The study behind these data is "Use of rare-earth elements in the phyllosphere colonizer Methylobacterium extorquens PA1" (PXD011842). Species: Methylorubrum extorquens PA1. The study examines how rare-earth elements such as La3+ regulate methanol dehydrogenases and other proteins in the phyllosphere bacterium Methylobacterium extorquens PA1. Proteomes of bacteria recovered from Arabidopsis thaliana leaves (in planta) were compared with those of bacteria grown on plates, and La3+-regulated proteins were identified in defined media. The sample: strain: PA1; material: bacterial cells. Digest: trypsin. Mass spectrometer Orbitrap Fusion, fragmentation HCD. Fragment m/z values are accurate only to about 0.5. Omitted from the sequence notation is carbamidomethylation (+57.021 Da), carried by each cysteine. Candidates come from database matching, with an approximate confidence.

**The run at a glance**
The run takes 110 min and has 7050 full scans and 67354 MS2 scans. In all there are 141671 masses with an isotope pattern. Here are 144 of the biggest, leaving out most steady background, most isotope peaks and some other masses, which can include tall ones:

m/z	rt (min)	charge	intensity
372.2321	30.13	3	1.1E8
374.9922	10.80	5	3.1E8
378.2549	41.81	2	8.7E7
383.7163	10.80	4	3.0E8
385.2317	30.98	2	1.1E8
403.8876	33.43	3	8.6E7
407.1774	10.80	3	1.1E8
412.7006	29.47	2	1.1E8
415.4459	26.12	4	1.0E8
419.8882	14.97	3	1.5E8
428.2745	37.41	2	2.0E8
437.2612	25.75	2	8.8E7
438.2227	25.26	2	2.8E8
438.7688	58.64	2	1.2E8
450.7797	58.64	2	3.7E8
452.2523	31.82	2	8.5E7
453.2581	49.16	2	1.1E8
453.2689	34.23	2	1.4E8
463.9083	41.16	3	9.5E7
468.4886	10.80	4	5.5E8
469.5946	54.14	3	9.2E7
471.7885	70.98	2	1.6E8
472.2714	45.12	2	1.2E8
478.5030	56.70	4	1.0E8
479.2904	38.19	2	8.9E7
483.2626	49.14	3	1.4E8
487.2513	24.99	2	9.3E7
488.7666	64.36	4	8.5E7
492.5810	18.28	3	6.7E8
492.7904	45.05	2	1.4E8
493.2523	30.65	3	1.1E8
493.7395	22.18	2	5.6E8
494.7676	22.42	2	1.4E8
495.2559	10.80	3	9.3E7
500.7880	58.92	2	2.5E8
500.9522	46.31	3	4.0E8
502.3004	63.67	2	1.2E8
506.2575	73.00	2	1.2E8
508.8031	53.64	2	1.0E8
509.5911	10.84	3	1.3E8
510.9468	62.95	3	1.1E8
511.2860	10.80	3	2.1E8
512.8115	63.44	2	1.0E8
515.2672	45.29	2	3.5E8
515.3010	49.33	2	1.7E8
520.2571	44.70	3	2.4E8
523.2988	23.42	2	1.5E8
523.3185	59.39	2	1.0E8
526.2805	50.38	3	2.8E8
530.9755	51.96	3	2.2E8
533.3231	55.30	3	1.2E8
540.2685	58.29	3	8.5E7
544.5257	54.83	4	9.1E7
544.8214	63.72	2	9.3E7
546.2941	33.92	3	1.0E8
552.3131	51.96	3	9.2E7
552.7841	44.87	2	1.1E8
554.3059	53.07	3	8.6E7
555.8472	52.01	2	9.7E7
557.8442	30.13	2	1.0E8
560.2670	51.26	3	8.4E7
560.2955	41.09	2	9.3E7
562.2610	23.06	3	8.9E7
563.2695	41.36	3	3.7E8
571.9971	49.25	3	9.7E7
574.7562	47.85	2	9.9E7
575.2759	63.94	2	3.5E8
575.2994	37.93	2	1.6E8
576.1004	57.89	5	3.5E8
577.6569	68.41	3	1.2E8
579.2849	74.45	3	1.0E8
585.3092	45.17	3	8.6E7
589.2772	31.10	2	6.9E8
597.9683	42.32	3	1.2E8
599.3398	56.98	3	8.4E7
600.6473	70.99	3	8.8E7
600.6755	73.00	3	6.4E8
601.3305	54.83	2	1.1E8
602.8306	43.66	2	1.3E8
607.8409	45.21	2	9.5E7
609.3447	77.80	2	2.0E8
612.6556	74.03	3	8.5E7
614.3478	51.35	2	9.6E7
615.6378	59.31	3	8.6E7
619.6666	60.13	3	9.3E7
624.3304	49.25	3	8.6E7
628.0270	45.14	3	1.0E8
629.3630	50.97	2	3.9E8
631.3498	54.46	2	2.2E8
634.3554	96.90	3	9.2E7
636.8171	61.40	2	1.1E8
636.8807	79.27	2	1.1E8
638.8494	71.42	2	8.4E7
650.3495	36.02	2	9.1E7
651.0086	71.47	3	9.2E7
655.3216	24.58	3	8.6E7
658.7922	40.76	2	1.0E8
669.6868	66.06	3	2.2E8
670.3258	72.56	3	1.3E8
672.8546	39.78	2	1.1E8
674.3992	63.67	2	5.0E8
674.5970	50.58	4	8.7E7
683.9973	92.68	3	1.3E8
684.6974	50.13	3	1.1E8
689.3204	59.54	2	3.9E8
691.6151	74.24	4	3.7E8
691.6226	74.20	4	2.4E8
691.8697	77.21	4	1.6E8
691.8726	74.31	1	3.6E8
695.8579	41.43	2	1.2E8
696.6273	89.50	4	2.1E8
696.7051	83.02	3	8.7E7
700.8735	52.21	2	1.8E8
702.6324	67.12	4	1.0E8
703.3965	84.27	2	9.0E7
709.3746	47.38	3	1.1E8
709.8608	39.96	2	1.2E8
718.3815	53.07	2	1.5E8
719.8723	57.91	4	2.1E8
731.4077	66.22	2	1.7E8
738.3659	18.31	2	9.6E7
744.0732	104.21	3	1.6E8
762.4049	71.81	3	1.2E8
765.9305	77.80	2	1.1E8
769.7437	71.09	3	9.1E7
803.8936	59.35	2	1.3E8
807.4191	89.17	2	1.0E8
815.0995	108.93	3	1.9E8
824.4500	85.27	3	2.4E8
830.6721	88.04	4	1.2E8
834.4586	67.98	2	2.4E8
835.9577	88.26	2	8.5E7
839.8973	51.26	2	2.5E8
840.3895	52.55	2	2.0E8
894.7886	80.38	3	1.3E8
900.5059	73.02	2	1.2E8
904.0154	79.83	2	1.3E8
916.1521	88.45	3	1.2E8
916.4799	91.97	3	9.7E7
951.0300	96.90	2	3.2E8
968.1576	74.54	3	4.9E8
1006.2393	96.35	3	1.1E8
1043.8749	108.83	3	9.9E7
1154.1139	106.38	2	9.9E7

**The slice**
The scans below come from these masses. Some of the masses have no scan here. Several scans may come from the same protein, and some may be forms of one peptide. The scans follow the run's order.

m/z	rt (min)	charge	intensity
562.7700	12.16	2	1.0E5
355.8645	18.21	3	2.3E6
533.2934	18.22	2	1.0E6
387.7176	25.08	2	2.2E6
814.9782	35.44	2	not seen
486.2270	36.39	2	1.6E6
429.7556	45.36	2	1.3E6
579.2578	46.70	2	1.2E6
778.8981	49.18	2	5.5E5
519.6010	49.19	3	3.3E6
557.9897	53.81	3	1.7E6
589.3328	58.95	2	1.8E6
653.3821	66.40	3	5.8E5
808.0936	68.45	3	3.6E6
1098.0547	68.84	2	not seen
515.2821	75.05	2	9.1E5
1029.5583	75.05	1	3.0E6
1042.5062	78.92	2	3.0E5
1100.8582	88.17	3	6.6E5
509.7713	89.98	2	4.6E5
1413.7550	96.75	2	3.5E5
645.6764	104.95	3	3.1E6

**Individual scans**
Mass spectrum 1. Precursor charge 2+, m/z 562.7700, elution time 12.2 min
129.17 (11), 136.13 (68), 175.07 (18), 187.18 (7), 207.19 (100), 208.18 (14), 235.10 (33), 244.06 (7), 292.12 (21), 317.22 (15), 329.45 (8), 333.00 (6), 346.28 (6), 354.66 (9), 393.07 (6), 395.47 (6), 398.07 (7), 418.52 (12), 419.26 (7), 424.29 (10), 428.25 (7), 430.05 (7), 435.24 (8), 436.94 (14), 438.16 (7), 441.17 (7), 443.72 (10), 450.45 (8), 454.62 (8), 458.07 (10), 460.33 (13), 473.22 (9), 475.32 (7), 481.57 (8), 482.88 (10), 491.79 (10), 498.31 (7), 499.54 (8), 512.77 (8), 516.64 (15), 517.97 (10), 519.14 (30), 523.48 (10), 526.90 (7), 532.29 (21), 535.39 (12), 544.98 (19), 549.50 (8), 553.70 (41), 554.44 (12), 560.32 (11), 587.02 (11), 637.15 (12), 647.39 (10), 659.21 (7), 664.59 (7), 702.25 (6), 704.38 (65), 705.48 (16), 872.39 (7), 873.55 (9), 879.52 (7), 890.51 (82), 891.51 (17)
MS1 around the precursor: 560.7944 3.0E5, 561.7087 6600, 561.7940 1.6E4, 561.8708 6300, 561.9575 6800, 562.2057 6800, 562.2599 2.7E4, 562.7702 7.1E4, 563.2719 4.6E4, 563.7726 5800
Marked peaks: 175.07 is y(1); 317.22 is y(3); 519.14 is y(5); 647.39 is y(6); 704.38 is y(7); 890.51 is y(9); 235.10 is b(2); 292.12 is b(3); 879.52 is b(9); 872.39 is y(9)-H2O; 207.19 is a(2); 553.70 is precursor-H2O²⁺; 136.13 is Imm-Y; 705.48 is y(7) iso1; 891.51 is y(9) iso1
Putative peptide: AYGEGQTTAAR
Conf.: 0.99
Not ruled out: n/a

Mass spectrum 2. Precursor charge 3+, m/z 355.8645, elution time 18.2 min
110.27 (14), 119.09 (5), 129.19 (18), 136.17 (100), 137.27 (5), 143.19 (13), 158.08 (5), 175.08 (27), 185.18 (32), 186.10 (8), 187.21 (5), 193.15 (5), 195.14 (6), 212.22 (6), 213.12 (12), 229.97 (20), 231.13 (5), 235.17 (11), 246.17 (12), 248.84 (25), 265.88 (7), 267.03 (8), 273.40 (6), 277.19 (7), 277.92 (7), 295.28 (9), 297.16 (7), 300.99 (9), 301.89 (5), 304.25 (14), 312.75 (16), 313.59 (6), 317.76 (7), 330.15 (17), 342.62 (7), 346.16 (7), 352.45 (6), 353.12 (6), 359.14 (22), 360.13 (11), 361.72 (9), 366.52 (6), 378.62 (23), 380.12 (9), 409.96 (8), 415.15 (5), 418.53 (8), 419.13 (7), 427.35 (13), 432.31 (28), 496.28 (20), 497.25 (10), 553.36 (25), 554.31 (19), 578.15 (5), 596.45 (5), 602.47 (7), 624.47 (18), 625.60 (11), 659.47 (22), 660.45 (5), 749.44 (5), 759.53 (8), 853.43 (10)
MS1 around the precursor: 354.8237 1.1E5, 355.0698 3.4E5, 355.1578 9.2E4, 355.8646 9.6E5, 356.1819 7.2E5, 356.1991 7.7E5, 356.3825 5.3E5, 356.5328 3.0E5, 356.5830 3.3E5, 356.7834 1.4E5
Marked peaks: 175.08 is y(1); 246.17 is y(2); 359.14 is y(3); 496.28 is y(4); 553.36 is y(5); 624.47 is y(6); 312.75 is y(6)²⁺; 853.43 is y(8); 427.35 is y(8)²⁺; 213.12 is b(2); 158.08 is y(1)-NH3; 195.14 is b(2)-H2O; 185.18 is a(2)
Putative peptide: LVDNAGHLAR
Conf.: 0.99
Not ruled out: n/a

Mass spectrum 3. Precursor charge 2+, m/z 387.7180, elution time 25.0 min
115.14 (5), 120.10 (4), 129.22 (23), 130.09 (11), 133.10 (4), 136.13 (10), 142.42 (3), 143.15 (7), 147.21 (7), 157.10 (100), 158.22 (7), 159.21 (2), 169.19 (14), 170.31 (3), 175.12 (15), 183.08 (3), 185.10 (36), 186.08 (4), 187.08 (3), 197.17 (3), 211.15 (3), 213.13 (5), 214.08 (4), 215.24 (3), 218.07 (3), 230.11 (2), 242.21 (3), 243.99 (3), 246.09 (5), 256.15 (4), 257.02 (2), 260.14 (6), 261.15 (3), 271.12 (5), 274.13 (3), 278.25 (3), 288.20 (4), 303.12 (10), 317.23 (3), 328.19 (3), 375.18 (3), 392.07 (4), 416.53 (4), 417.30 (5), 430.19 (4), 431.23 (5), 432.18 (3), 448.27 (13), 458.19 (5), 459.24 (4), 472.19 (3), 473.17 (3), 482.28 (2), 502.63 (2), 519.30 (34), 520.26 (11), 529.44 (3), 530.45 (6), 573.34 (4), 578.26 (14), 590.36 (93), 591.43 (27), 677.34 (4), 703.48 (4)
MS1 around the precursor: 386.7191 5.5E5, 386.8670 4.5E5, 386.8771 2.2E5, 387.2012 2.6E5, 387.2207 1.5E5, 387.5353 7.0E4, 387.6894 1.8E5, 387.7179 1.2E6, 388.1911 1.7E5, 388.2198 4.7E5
Marked peaks: 175.12 is y(1); 288.20 is y(2); 448.27 is y(3); 519.30 is y(4); 590.36 is y(5); 703.48 is y(6); 185.10 is b(2); 256.15 is b(3); 431.23 is y(3)-NH3; 573.34 is y(5)-NH3; 157.10 is a(2) or y(1)-H2O; 520.26 is y(4) iso1; 591.43 is y(5) iso1
Putative peptide: ALAACIR
Conf.: 0.95
Not ruled out: n/a

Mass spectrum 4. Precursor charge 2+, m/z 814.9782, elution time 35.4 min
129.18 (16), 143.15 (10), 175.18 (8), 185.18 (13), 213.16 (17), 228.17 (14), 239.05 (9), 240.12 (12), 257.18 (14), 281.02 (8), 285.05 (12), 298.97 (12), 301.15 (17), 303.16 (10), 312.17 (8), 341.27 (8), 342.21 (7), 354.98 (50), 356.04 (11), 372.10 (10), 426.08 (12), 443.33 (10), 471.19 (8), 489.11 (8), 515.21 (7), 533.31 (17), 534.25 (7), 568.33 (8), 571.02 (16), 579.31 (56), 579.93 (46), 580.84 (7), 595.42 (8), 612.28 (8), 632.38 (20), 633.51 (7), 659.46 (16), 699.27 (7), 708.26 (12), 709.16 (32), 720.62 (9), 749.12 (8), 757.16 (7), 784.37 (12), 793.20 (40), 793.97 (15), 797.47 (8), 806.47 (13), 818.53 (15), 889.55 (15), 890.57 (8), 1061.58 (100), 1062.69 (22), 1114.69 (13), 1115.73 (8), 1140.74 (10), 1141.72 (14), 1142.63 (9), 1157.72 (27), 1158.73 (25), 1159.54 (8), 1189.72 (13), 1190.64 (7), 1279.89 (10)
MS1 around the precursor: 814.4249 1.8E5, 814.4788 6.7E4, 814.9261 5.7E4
Marked peaks: 175.18 is y(1); 303.16 is y(2); 1061.58 is y(9); 1189.72 is y(10); 595.42 is y(10)²⁺; 659.46 is y(11)²⁺; 709.16 is y(12)²⁺; 213.16 is b(2); 312.17 is b(3); 568.33 is b(5); 185.18 is a(2); 1062.69 is y(9) iso1; 1190.64 is y(10) iso1
Putative peptide: LVVQKPFSQADLKR
Conf.: 0.90
Not ruled out: n/a

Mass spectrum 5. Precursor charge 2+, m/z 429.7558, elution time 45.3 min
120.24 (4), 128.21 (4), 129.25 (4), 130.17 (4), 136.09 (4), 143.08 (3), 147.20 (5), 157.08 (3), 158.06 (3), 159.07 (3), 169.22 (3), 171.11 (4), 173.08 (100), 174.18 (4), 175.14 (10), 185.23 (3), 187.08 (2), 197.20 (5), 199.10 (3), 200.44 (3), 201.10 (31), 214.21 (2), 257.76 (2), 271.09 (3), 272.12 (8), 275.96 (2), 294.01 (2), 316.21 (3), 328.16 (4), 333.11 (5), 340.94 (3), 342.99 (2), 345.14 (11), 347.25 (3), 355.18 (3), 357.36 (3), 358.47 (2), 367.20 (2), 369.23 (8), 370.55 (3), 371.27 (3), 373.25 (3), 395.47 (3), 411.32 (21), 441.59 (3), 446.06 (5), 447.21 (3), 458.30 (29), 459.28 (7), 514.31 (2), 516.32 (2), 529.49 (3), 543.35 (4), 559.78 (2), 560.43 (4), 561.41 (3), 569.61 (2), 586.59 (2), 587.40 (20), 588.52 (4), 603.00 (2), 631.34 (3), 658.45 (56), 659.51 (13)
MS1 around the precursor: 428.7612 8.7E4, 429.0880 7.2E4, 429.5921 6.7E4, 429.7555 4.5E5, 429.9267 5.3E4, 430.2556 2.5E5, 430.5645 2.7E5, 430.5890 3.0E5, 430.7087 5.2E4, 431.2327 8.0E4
Marked peaks: 175.14 is y(1); 345.14 is y(3); 458.30 is y(4); 587.40 is y(5); 658.45 is y(6); 201.10 is b(2); 272.12 is b(3); 514.31 is b(5); 157.08 is y(1)-H2O; 328.16 is y(3)-NH3; 173.08 is a(2); 459.28 is y(4) iso1; 588.52 is y(5) iso1; 659.51 is y(6) iso1
Putative peptide: SLAEIGIR
Conf.: 0.99
Not ruled out: n/a

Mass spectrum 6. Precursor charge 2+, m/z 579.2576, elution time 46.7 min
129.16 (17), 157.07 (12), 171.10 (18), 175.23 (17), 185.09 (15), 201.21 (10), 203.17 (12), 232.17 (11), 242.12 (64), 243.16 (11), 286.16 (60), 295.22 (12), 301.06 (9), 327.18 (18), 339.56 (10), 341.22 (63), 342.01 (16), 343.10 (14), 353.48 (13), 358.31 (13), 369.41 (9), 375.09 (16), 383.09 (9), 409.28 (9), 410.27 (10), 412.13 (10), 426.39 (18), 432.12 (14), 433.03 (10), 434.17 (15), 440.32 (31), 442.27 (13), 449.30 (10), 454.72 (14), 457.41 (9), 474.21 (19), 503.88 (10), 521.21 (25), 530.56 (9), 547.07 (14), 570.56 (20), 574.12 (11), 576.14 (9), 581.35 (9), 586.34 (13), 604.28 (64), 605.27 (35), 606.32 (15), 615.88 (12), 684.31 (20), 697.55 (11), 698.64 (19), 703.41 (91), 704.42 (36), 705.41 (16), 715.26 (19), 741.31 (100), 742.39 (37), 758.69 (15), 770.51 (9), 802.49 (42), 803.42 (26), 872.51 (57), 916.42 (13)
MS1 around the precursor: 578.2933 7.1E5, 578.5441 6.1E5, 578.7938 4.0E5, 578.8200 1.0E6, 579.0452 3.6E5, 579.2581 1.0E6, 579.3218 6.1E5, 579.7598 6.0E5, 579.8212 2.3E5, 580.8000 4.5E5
Marked peaks: 175.23 is y(1); 434.17 is y(4); 521.21 is y(5); 684.31 is y(6); 741.31 is y(7); 872.51 is y(8); 286.16 is b(3); 474.21 is b(5); 157.07 is y(1)-H2O; 742.39 is y(7) iso1
Putative peptide: ADVMGYSMGAR
Conf.: 0.99
Not ruled out: n/a

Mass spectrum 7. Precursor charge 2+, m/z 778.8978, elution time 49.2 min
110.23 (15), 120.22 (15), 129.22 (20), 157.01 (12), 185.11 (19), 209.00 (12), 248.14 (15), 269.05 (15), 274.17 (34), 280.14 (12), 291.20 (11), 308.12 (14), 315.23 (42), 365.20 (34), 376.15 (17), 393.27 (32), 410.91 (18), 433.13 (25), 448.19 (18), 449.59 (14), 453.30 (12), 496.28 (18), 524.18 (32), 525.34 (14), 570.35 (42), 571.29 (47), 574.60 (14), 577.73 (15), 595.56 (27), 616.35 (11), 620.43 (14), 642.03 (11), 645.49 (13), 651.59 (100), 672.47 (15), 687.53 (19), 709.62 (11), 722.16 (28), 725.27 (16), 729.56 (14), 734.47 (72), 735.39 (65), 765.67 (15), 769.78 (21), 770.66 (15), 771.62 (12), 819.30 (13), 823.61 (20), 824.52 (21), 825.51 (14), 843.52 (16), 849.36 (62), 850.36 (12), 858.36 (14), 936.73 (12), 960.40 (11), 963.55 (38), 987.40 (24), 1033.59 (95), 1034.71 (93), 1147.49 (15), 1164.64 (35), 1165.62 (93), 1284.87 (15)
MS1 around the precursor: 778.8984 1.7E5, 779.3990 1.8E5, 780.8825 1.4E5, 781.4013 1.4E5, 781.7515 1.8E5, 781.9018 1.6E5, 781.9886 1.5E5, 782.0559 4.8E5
Marked peaks: 274.17 is y(2); 571.29 is y(5); 734.47 is y(6); 849.36 is y(7); 1033.59 is y(9); 1164.64 is y(10); 651.59 is y(11)²⁺; 185.11 is b(2); 393.27 is b(4); 524.18 is b(5); 595.56 is b(6); 823.61 is b(8); 1147.49 is y(10)-NH3; 365.20 is a(4); 496.28 is a(5); 157.01 is a(2) or y(1)-H2O; 769.78 is precursor-H2O²⁺; 110.23 is Imm-H; 525.34 is b(5) iso1; 850.36 is y(7) iso1
Putative peptide: IAAHMALDYPAEVR
Conf.: 0.99
Not ruled out: n/a

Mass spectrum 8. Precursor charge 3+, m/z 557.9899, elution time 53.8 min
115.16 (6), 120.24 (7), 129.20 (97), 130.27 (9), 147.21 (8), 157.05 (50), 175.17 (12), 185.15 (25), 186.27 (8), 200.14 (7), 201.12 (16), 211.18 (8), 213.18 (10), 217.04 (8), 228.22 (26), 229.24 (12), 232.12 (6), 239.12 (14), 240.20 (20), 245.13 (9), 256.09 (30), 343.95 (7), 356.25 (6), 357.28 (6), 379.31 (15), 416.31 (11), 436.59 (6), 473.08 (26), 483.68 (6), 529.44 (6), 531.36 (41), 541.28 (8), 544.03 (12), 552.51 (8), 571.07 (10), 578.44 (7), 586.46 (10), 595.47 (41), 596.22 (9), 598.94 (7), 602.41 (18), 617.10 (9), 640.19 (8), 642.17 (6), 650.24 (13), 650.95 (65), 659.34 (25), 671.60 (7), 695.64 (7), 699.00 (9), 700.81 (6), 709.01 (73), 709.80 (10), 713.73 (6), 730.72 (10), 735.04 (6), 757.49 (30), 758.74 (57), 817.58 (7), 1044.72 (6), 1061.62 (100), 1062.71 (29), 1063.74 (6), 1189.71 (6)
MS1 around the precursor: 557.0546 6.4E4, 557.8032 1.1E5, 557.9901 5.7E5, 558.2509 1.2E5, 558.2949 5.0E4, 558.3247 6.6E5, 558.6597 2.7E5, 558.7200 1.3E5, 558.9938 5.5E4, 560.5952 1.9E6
Against scan 4, this peptide measures about 43.01 Da heavier. Recurring here: scan 4's y(1), y(9), y(10), y(10)²⁺, y(11)²⁺ and y(12)²⁺. Shifted by that mass: that scan's b(2) to 256.09.
Marked peaks: 175.17 is y(1); 416.31 is y(3); 531.36 is y(4); 602.41 is y(5); 817.58 is y(7); 1061.62 is y(9); 1189.71 is y(10); 595.47 is y(10)²⁺; 659.34 is y(11)²⁺; 709.01 is y(12)²⁺; 473.08 is y(12)³⁺; 758.74 is y(13)²⁺; 157.05 is b(1); 256.09 is b(2); 586.46 is y(10)-H2O²⁺; 129.20 is a(1); 228.22 is a(2); 120.24 is Imm-F; 1062.71 is y(9) iso1
Putative peptide: [Carbamyl]-LVVQKPFSQADLKR
Conf.: 0.85
Not ruled out: n/a

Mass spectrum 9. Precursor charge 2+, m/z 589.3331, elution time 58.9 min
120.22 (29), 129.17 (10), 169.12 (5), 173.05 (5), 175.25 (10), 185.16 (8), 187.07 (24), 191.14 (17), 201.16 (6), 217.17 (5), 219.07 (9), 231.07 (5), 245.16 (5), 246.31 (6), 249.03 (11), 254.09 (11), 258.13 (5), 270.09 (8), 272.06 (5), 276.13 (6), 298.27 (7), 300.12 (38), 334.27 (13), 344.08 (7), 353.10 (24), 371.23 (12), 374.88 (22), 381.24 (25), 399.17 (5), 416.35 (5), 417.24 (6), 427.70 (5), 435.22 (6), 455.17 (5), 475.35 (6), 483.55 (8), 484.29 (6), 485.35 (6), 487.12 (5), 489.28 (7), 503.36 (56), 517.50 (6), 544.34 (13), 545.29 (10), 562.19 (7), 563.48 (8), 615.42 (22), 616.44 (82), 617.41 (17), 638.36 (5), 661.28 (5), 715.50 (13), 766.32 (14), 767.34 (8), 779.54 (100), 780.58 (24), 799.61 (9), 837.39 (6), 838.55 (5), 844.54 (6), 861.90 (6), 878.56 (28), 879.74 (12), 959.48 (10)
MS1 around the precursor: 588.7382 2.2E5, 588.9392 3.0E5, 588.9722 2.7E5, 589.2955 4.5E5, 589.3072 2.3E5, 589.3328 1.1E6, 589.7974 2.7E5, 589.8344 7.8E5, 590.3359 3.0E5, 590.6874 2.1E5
Marked peaks: 175.25 is y(1); 276.13 is y(2); 503.36 is y(4); 616.44 is y(5); 779.54 is y(6); 878.56 is y(7); 187.07 is b(2); 300.12 is b(3); 399.17 is b(4); 562.19 is b(5); 258.13 is y(2)-H2O; 485.35 is y(4)-H2O; 169.12 is b(2)-H2O; 381.24 is b(4)-H2O; 544.34 is b(5)-H2O; 371.23 is a(4); 617.41 is y(5) iso1; 780.58 is y(6) iso1; 879.74 is y(7) iso1
Putative peptide: EGLVYIQVTR
Conf.: 0.99
Not ruled out: n/a

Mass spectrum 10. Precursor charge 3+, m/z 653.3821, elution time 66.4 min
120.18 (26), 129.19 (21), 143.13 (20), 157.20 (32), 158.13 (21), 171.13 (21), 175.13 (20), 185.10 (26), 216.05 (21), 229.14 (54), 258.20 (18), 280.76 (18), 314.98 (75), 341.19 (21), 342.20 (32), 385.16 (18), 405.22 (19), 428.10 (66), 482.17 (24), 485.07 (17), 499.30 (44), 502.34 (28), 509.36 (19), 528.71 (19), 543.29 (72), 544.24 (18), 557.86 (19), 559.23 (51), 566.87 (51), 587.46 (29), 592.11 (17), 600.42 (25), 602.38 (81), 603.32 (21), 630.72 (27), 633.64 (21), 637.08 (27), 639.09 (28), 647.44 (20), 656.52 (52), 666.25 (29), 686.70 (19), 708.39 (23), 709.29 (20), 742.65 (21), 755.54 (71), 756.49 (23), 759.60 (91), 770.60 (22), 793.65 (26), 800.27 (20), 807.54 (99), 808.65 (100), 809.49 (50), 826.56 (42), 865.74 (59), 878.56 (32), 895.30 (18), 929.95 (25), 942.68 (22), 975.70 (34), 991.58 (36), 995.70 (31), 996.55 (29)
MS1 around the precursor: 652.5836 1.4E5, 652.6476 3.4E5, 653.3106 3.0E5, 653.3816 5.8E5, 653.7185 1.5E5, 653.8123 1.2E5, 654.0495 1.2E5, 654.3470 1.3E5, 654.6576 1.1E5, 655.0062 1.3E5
Marked peaks: 175.13 is y(1); 543.29 is y(5); 656.52 is y(6); 755.54 is y(7); 826.56 is y(8); 759.60 is y(14)²⁺; 865.74 is y(16)²⁺; 229.14 is b(3); 342.20 is b(4); 995.70 is b(10); 566.87 is b(11)²⁺; 602.38 is b(12)²⁺; 708.39 is b(14)²⁺; 157.20 is y(1)-H2O; 258.20 is y(2)-H2O; 557.86 is b(11)-H2O²⁺; 647.44 is precursor-H2O³⁺; 544.24 is y(5) iso1; 756.49 is y(7) iso1
Putative peptide: [Carbamyl]-GGALVTRPLSHAVLPGITR
Conf.: 0.85
Not ruled out: n/a

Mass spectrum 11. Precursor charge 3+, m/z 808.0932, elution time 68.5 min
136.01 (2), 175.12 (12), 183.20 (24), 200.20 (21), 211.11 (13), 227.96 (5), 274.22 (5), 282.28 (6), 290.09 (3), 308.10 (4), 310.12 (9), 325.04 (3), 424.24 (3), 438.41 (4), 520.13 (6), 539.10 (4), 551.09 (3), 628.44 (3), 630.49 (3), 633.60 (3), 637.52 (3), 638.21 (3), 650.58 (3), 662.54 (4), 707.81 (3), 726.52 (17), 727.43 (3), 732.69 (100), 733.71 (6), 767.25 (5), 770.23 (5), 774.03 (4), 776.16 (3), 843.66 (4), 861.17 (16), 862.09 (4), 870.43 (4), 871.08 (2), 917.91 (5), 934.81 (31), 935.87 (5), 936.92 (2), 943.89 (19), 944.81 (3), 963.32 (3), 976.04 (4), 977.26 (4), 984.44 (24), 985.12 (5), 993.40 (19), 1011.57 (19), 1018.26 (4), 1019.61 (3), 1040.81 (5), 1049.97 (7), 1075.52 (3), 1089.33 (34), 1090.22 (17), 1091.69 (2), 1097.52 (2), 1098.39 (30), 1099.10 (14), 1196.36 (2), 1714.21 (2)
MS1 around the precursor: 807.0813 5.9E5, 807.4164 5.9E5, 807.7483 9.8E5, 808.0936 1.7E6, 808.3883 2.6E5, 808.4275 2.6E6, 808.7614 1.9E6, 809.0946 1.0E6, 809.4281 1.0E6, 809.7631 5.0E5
Marked peaks: 175.12 is y(1); 290.09 is y(2); 637.52 is y(11)²⁺; 776.16 is y(14)²⁺; 943.89 is y(17)²⁺; 993.40 is y(18)²⁺; 662.54 is y(18)³⁺; 1098.39 is y(20)²⁺; 732.69 is y(20)³⁺; 770.23 is y(21)³⁺; 227.96 is b(2); 325.04 is b(3); 438.41 is b(4); 628.44 is y(11)-H2O²⁺; 861.17 is y(16)-H2O²⁺; 1089.33 is y(20)-H2O²⁺; 726.52 is y(20)-H2O³⁺; 211.11 is b(2)-NH3; 308.10 is b(3)-NH3; 1075.52 is b(10)-NH3; 630.49 is b(13)-H2O²⁺; 200.20 is a(2); 934.81 is y(17)-H2O²⁺ or y(17)-NH3²⁺; 984.44 is y(18)-NH3²⁺ or y(18)-H2O²⁺; 136.01 is Imm-Y
Putative peptide: NLPIVFSTGYGGAGIREPFRDR
Conf.: 0.90
Not ruled out: n/a

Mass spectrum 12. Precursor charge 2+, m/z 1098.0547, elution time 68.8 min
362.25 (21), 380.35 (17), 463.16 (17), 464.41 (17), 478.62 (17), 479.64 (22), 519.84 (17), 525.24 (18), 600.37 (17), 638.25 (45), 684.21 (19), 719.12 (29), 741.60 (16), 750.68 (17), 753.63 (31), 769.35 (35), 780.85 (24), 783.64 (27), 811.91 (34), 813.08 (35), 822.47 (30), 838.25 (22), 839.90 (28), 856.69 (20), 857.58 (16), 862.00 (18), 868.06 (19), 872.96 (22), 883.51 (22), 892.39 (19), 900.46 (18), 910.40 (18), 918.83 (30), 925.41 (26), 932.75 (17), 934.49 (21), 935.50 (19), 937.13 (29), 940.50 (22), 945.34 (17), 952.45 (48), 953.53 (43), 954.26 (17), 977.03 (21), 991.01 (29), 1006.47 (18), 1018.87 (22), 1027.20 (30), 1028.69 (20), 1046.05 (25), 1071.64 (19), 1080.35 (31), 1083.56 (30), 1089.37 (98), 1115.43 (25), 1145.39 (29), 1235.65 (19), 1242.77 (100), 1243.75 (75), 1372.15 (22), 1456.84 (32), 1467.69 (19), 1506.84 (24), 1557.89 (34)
Marked peaks: 1145.39 is y(11); 1242.77 is y(12); 380.35 is b(3); 638.25 is b(5); 952.45 is b(8); 1235.65 is b(11); 1506.84 is b(14); 362.25 is b(3)-H2O; 934.49 is b(8)-H2O; 1089.37 is precursor-NH3²⁺; 1243.75 is y(12) iso1
Putative peptide: ELHEETNVPADAVTLLGETR picked at isotope +1
Conf.: 0.55
Not ruled out: n/a

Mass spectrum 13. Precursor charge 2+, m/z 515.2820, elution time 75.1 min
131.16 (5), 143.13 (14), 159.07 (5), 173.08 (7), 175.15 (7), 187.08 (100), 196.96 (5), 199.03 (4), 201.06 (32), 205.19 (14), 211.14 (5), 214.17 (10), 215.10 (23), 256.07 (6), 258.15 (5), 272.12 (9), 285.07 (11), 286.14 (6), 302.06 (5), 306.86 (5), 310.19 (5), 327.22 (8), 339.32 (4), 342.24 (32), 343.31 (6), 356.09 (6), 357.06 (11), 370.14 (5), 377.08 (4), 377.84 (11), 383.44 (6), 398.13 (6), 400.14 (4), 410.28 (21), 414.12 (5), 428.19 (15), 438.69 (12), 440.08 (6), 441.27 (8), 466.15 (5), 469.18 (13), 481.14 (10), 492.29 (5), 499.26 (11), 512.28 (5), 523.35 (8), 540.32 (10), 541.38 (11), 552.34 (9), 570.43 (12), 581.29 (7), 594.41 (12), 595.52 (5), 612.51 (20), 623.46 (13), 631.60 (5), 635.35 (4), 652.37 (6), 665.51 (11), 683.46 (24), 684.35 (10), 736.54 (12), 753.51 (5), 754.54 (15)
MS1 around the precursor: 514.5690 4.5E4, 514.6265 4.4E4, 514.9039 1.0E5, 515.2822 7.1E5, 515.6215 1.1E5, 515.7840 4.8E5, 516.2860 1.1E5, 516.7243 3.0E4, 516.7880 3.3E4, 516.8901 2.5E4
Marked peaks: 205.19 is y(2); 215.10 is b(2); 357.06 is b(4); 428.19 is b(5); 541.38 is b(6); 612.51 is b(7); 683.46 is b(8); 754.54 is b(9); 339.32 is b(4)-H2O; 410.28 is b(5)-H2O; 523.35 is b(6)-H2O; 594.41 is b(7)-H2O; 665.51 is b(8)-H2O; 736.54 is b(9)-H2O; 187.08 is a(2); 595.52 is b(7)-H2O iso1; 684.35 is b(8) iso1
Putative peptide: TLAAAIAAAAEG
Conf.: 0.99
Not ruled out: n/a

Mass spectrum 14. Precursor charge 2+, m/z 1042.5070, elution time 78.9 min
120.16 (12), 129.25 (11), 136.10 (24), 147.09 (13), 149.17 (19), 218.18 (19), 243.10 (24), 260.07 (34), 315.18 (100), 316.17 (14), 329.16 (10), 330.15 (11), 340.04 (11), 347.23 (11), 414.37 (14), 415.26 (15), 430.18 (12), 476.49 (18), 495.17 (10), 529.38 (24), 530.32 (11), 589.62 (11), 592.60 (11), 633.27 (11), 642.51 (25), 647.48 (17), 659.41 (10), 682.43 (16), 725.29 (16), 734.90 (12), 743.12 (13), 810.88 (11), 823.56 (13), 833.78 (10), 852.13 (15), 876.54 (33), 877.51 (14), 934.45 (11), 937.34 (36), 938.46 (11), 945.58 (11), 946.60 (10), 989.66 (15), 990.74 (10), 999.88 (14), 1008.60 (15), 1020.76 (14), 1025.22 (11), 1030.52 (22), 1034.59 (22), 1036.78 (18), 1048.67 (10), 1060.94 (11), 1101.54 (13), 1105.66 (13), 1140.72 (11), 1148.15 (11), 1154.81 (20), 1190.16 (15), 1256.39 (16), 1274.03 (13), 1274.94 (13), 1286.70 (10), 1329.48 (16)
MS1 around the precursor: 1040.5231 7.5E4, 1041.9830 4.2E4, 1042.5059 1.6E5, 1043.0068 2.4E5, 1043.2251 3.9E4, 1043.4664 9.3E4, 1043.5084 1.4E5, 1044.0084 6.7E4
Marked peaks: 147.09 is y(1); 218.18 is y(2); 315.18 is y(3); 414.37 is y(4); 529.38 is y(5); 642.51 is y(6); 876.54 is y(8); 989.66 is y(9); 260.07 is b(2); 347.23 is b(3); 129.25 is y(1)-H2O; 243.10 is b(2)-NH3; 329.16 is b(3)-H2O; 330.15 is b(3)-NH3; 120.16 is Imm-F; 136.10 is Imm-Y; 530.32 is y(5) iso1; 877.51 is y(8) iso1; 990.74 is y(9) iso1
Putative peptide: MQSFDSDGVQIAYIDVPAK
Conf.: 0.99
Not ruled out: n/a

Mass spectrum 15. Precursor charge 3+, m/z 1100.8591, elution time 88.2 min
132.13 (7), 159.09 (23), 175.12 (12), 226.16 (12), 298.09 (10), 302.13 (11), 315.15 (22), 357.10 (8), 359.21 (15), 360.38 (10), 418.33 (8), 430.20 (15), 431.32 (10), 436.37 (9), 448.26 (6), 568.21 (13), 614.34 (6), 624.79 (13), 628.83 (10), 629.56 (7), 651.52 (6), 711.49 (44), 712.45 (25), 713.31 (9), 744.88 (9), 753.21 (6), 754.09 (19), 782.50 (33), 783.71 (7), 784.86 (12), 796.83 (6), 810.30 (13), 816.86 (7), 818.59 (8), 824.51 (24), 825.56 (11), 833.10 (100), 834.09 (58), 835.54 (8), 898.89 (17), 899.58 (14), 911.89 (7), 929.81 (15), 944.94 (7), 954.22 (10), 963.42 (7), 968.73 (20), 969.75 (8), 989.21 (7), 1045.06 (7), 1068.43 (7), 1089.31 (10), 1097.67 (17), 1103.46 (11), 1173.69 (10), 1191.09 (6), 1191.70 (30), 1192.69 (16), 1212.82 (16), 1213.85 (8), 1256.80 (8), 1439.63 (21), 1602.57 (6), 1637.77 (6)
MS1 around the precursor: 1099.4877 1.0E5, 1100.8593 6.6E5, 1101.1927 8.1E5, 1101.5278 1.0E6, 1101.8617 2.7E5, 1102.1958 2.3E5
Marked peaks: 175.12 is y(1); 359.21 is y(3); 430.20 is y(4); 614.34 is y(6); 711.49 is y(7); 782.50 is y(8); 968.73 is y(10); 1097.67 is y(11); 1212.82 is y(12); 1439.63 is y(15); 784.86 is y(16)²⁺; 833.10 is y(17)²⁺; 898.89 is y(18)²⁺; 835.54 is b(8); 418.33 is b(8)²⁺; 1191.70 is b(12); 753.21 is b(14)²⁺; 1045.06 is b(20)²⁺; 159.09 is Imm-W; 712.45 is y(7) iso1; 969.75 is y(10) iso1; 1192.69 is b(12) iso1; 1213.85 is y(12) iso1
Putative peptide: EAGPEHVDGDLAWQMPQGGIDEGEAPLAAALR
Conf.: 0.99
Not ruled out: n/a

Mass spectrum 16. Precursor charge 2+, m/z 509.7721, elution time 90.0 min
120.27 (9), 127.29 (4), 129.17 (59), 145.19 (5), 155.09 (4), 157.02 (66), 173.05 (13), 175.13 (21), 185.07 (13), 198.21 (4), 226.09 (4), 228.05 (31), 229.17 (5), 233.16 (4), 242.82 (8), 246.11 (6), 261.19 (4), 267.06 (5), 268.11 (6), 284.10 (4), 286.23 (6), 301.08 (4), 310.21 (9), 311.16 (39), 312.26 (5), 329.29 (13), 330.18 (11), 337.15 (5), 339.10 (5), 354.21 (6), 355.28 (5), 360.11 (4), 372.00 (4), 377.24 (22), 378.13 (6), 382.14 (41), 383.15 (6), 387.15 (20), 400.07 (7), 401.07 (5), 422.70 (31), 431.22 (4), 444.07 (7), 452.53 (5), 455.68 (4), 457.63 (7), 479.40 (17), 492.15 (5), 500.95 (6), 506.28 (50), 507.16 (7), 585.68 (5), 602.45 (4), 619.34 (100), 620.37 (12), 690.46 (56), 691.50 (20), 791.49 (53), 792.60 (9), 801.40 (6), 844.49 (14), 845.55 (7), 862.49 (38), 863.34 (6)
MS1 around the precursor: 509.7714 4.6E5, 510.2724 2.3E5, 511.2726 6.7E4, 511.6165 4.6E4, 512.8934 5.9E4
Marked peaks: 175.13 is y(1); 246.11 is y(2); 377.24 is y(3); 506.28 is y(4); 619.34 is y(5); 310.21 is y(5)²⁺; 690.46 is y(6); 791.49 is y(7); 862.49 is y(8); 157.02 is b(1); 228.05 is b(2); 329.29 is b(3); 844.49 is b(8); 360.11 is y(3)-NH3; 311.16 is b(3)-H2O; 129.17 is a(1); 378.13 is y(3) iso1; 507.16 is y(4) iso1; 620.37 is y(5) iso1; 691.50 is y(6) iso1; 792.60 is y(7) iso1; 863.34 is y(8) iso1
Putative peptide: [Carbamyl]-LATALEMAR
Conf.: 0.90
Not ruled out: n/a

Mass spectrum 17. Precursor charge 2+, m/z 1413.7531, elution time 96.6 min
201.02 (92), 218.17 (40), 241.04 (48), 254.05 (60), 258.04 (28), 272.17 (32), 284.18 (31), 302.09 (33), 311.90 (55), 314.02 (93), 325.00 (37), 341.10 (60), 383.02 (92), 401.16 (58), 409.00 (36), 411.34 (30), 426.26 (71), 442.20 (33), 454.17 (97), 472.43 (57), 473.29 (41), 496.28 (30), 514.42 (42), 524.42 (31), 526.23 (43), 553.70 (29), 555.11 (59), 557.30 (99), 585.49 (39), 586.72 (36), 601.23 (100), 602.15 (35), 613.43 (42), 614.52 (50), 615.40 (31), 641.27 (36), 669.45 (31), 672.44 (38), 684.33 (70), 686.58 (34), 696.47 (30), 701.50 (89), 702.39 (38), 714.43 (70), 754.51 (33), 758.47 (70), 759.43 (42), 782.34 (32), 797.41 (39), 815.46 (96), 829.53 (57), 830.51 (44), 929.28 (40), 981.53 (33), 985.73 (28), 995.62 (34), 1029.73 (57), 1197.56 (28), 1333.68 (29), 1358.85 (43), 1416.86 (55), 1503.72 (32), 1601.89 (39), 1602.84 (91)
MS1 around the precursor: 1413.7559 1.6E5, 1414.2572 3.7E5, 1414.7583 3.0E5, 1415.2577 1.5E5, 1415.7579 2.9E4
Marked peaks: 218.17 is y(2); 557.30 is y(5); 614.52 is y(6); 701.50 is y(7); 758.47 is y(8); 829.53 is y(9); 1029.73 is y(11); 1358.85 is y(14); 1601.89 is y(17); 201.02 is b(2); 401.16 is b(4); 472.43 is b(5); 585.49 is b(6); 714.43 is b(7); 815.46 is b(8); 696.47 is b(7)-H2O; 797.41 is b(8)-H2O; 995.62 is b(10)-H2O; 985.73 is a(10); 1197.56 is a(12); 702.39 is y(7) iso1; 759.43 is y(8) iso1
Putative peptide: AELSAIETPTLVSVGTLDTVAGSGPELAK
Conf.: 0.99
Not ruled out: n/a

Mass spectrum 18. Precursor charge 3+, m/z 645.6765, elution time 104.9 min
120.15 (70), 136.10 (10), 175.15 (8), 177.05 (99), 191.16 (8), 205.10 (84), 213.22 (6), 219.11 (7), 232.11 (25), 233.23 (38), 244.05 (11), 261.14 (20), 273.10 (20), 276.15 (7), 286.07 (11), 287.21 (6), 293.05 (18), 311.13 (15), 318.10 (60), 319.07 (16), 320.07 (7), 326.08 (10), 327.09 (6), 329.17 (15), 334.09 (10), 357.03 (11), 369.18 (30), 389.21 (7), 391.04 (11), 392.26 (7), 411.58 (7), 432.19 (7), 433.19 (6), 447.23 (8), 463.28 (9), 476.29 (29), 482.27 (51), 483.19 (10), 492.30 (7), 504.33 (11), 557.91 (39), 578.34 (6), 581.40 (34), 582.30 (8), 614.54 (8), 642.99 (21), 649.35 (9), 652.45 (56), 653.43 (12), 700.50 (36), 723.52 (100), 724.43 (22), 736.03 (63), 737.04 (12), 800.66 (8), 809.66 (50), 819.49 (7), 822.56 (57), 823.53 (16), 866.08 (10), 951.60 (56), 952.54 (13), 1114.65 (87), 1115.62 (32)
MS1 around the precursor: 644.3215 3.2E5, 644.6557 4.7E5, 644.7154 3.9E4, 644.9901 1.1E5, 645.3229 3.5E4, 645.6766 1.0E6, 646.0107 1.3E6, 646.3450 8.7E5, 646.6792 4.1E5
Marked peaks: 175.15 is y(1); 232.11 is y(2); 369.18 is y(3); 482.27 is y(4); 581.40 is y(5); 652.45 is y(6); 723.52 is y(7); 822.56 is y(8); 951.60 is y(9); 476.29 is y(9)²⁺; 1114.65 is y(10); 557.91 is y(10)²⁺; 614.54 is y(11)²⁺; 642.99 is y(12)²⁺; 700.50 is y(13)²⁺; 736.03 is y(14)²⁺; 809.66 is y(15)²⁺; 866.08 is y(16)²⁺; 205.10 is b(2); 800.66 is y(15)-H2O²⁺; 447.23 is b(4)-H2O; 177.05 is a(2); 318.10 is y(9)³⁺ or b(3); 120.15 is Imm-F; 136.10 is Imm-Y; 483.19 is y(4) iso1; 582.30 is y(5) iso1; 653.43 is y(6) iso1; 724.43 is y(7) iso1; 823.53 is y(8) iso1; 952.54 is y(9) iso1; 1115.62 is y(10) iso1
Putative peptide: GFLFADGIYEVAAVLHGR
Conf.: 0.99
Not ruled out: n/a

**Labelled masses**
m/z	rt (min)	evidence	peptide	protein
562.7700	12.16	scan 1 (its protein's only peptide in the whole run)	AYGEGQTTAAR	amiF (rests on one peptide)
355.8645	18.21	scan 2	LVDNAGHLAR	Probable branched-chain-amino-acid aminotransferase (A0A1S1P1T1)
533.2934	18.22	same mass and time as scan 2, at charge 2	LVDNAGHLAR	Probable branched-chain-amino-acid aminotransferase (A0A1S1P1T1)
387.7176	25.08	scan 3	ALAACIR	Alpha/beta hydrolase (A0A1S1P105)
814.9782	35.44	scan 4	LVVQKPFSQADLKR	Response regulator (A0A1S1P2M2)
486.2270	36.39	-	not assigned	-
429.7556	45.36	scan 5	SLAEIGIR	Probable branched-chain-amino-acid aminotransferase (A0A1S1P1T1)
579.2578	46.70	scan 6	ADVMGYSMGAR	Alpha/beta hydrolase (A0A1S1P105)
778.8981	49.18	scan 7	IAAHMALDYPAEVR	Alpha/beta hydrolase (A0A1S1P105)
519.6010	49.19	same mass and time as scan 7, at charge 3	IAAHMALDYPAEVR	Alpha/beta hydrolase (A0A1S1P105)
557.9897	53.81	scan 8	[Carbamyl]-LVVQKPFSQADLKR	Response regulator (A0A1S1P2M2)
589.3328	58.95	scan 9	EGLVYIQVTR	Probable branched-chain-amino-acid aminotransferase (A0A1S1P1T1)
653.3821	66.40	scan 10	[Carbamyl]-GGALVTRPLSHAVLPGITR	Probable branched-chain-amino-acid aminotransferase (A0A1S1P1T1)
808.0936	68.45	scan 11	NLPIVFSTGYGGAGIREPFRDR	Response regulator (A0A1S1P2M2)
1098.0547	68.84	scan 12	ELHEETNVPADAVTLLGETR picked at isotope +1 (uncertain)	rppH, if the peptide is right
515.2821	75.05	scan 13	TLAAAIAAAAEG	Response regulator (A0A1S1P2M2)
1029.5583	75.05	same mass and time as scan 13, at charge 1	TLAAAIAAAAEG	Response regulator (A0A1S1P2M2)
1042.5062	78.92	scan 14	MQSFDSDGVQIAYIDVPAK	Alpha/beta hydrolase (A0A1S1P105)
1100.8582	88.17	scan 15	EAGPEHVDGDLAWQMPQGGIDEGEAPLAAALR	rppH
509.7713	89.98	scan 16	[Carbamyl]-LATALEMAR	Response regulator (A0A1S1P2M2)
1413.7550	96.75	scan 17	AELSAIETPTLVSVGTLDTVAGSGPELAK	Alpha/beta hydrolase (A0A1S1P105)
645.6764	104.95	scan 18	GFLFADGIYEVAAVLHGR	Probable branched-chain-amino-acid aminotransferase (A0A1S1P1T1)

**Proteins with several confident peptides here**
- Scans 2, 5, 9, 10 and 18: 5 peptides of Probable branched-chain-amino-acid aminotransferase (BK022_22125, A0A1S1P1T1, Methylorubrum extorquens). These scans cover residues 25-52, 56-63, 86-95 and 192-210 of its 285 residues.
- Scans 3, 6, 7, 14 and 17: 5 peptides of Alpha/beta hydrolase (BK022_10695, A0A1S1P105, Methylorubrum extorquens). These scans cover residues 1-19, 101-125, 179-185 and 194-222 of its 258 residues.
- Scans 4, 8, 11, 13 and 16: 4 peptides of Response regulator (BK022_19135, A0A1S1P2M2, Methylorubrum extorquens). These scans cover residues 46-54 and 83-130 of its 130 residues.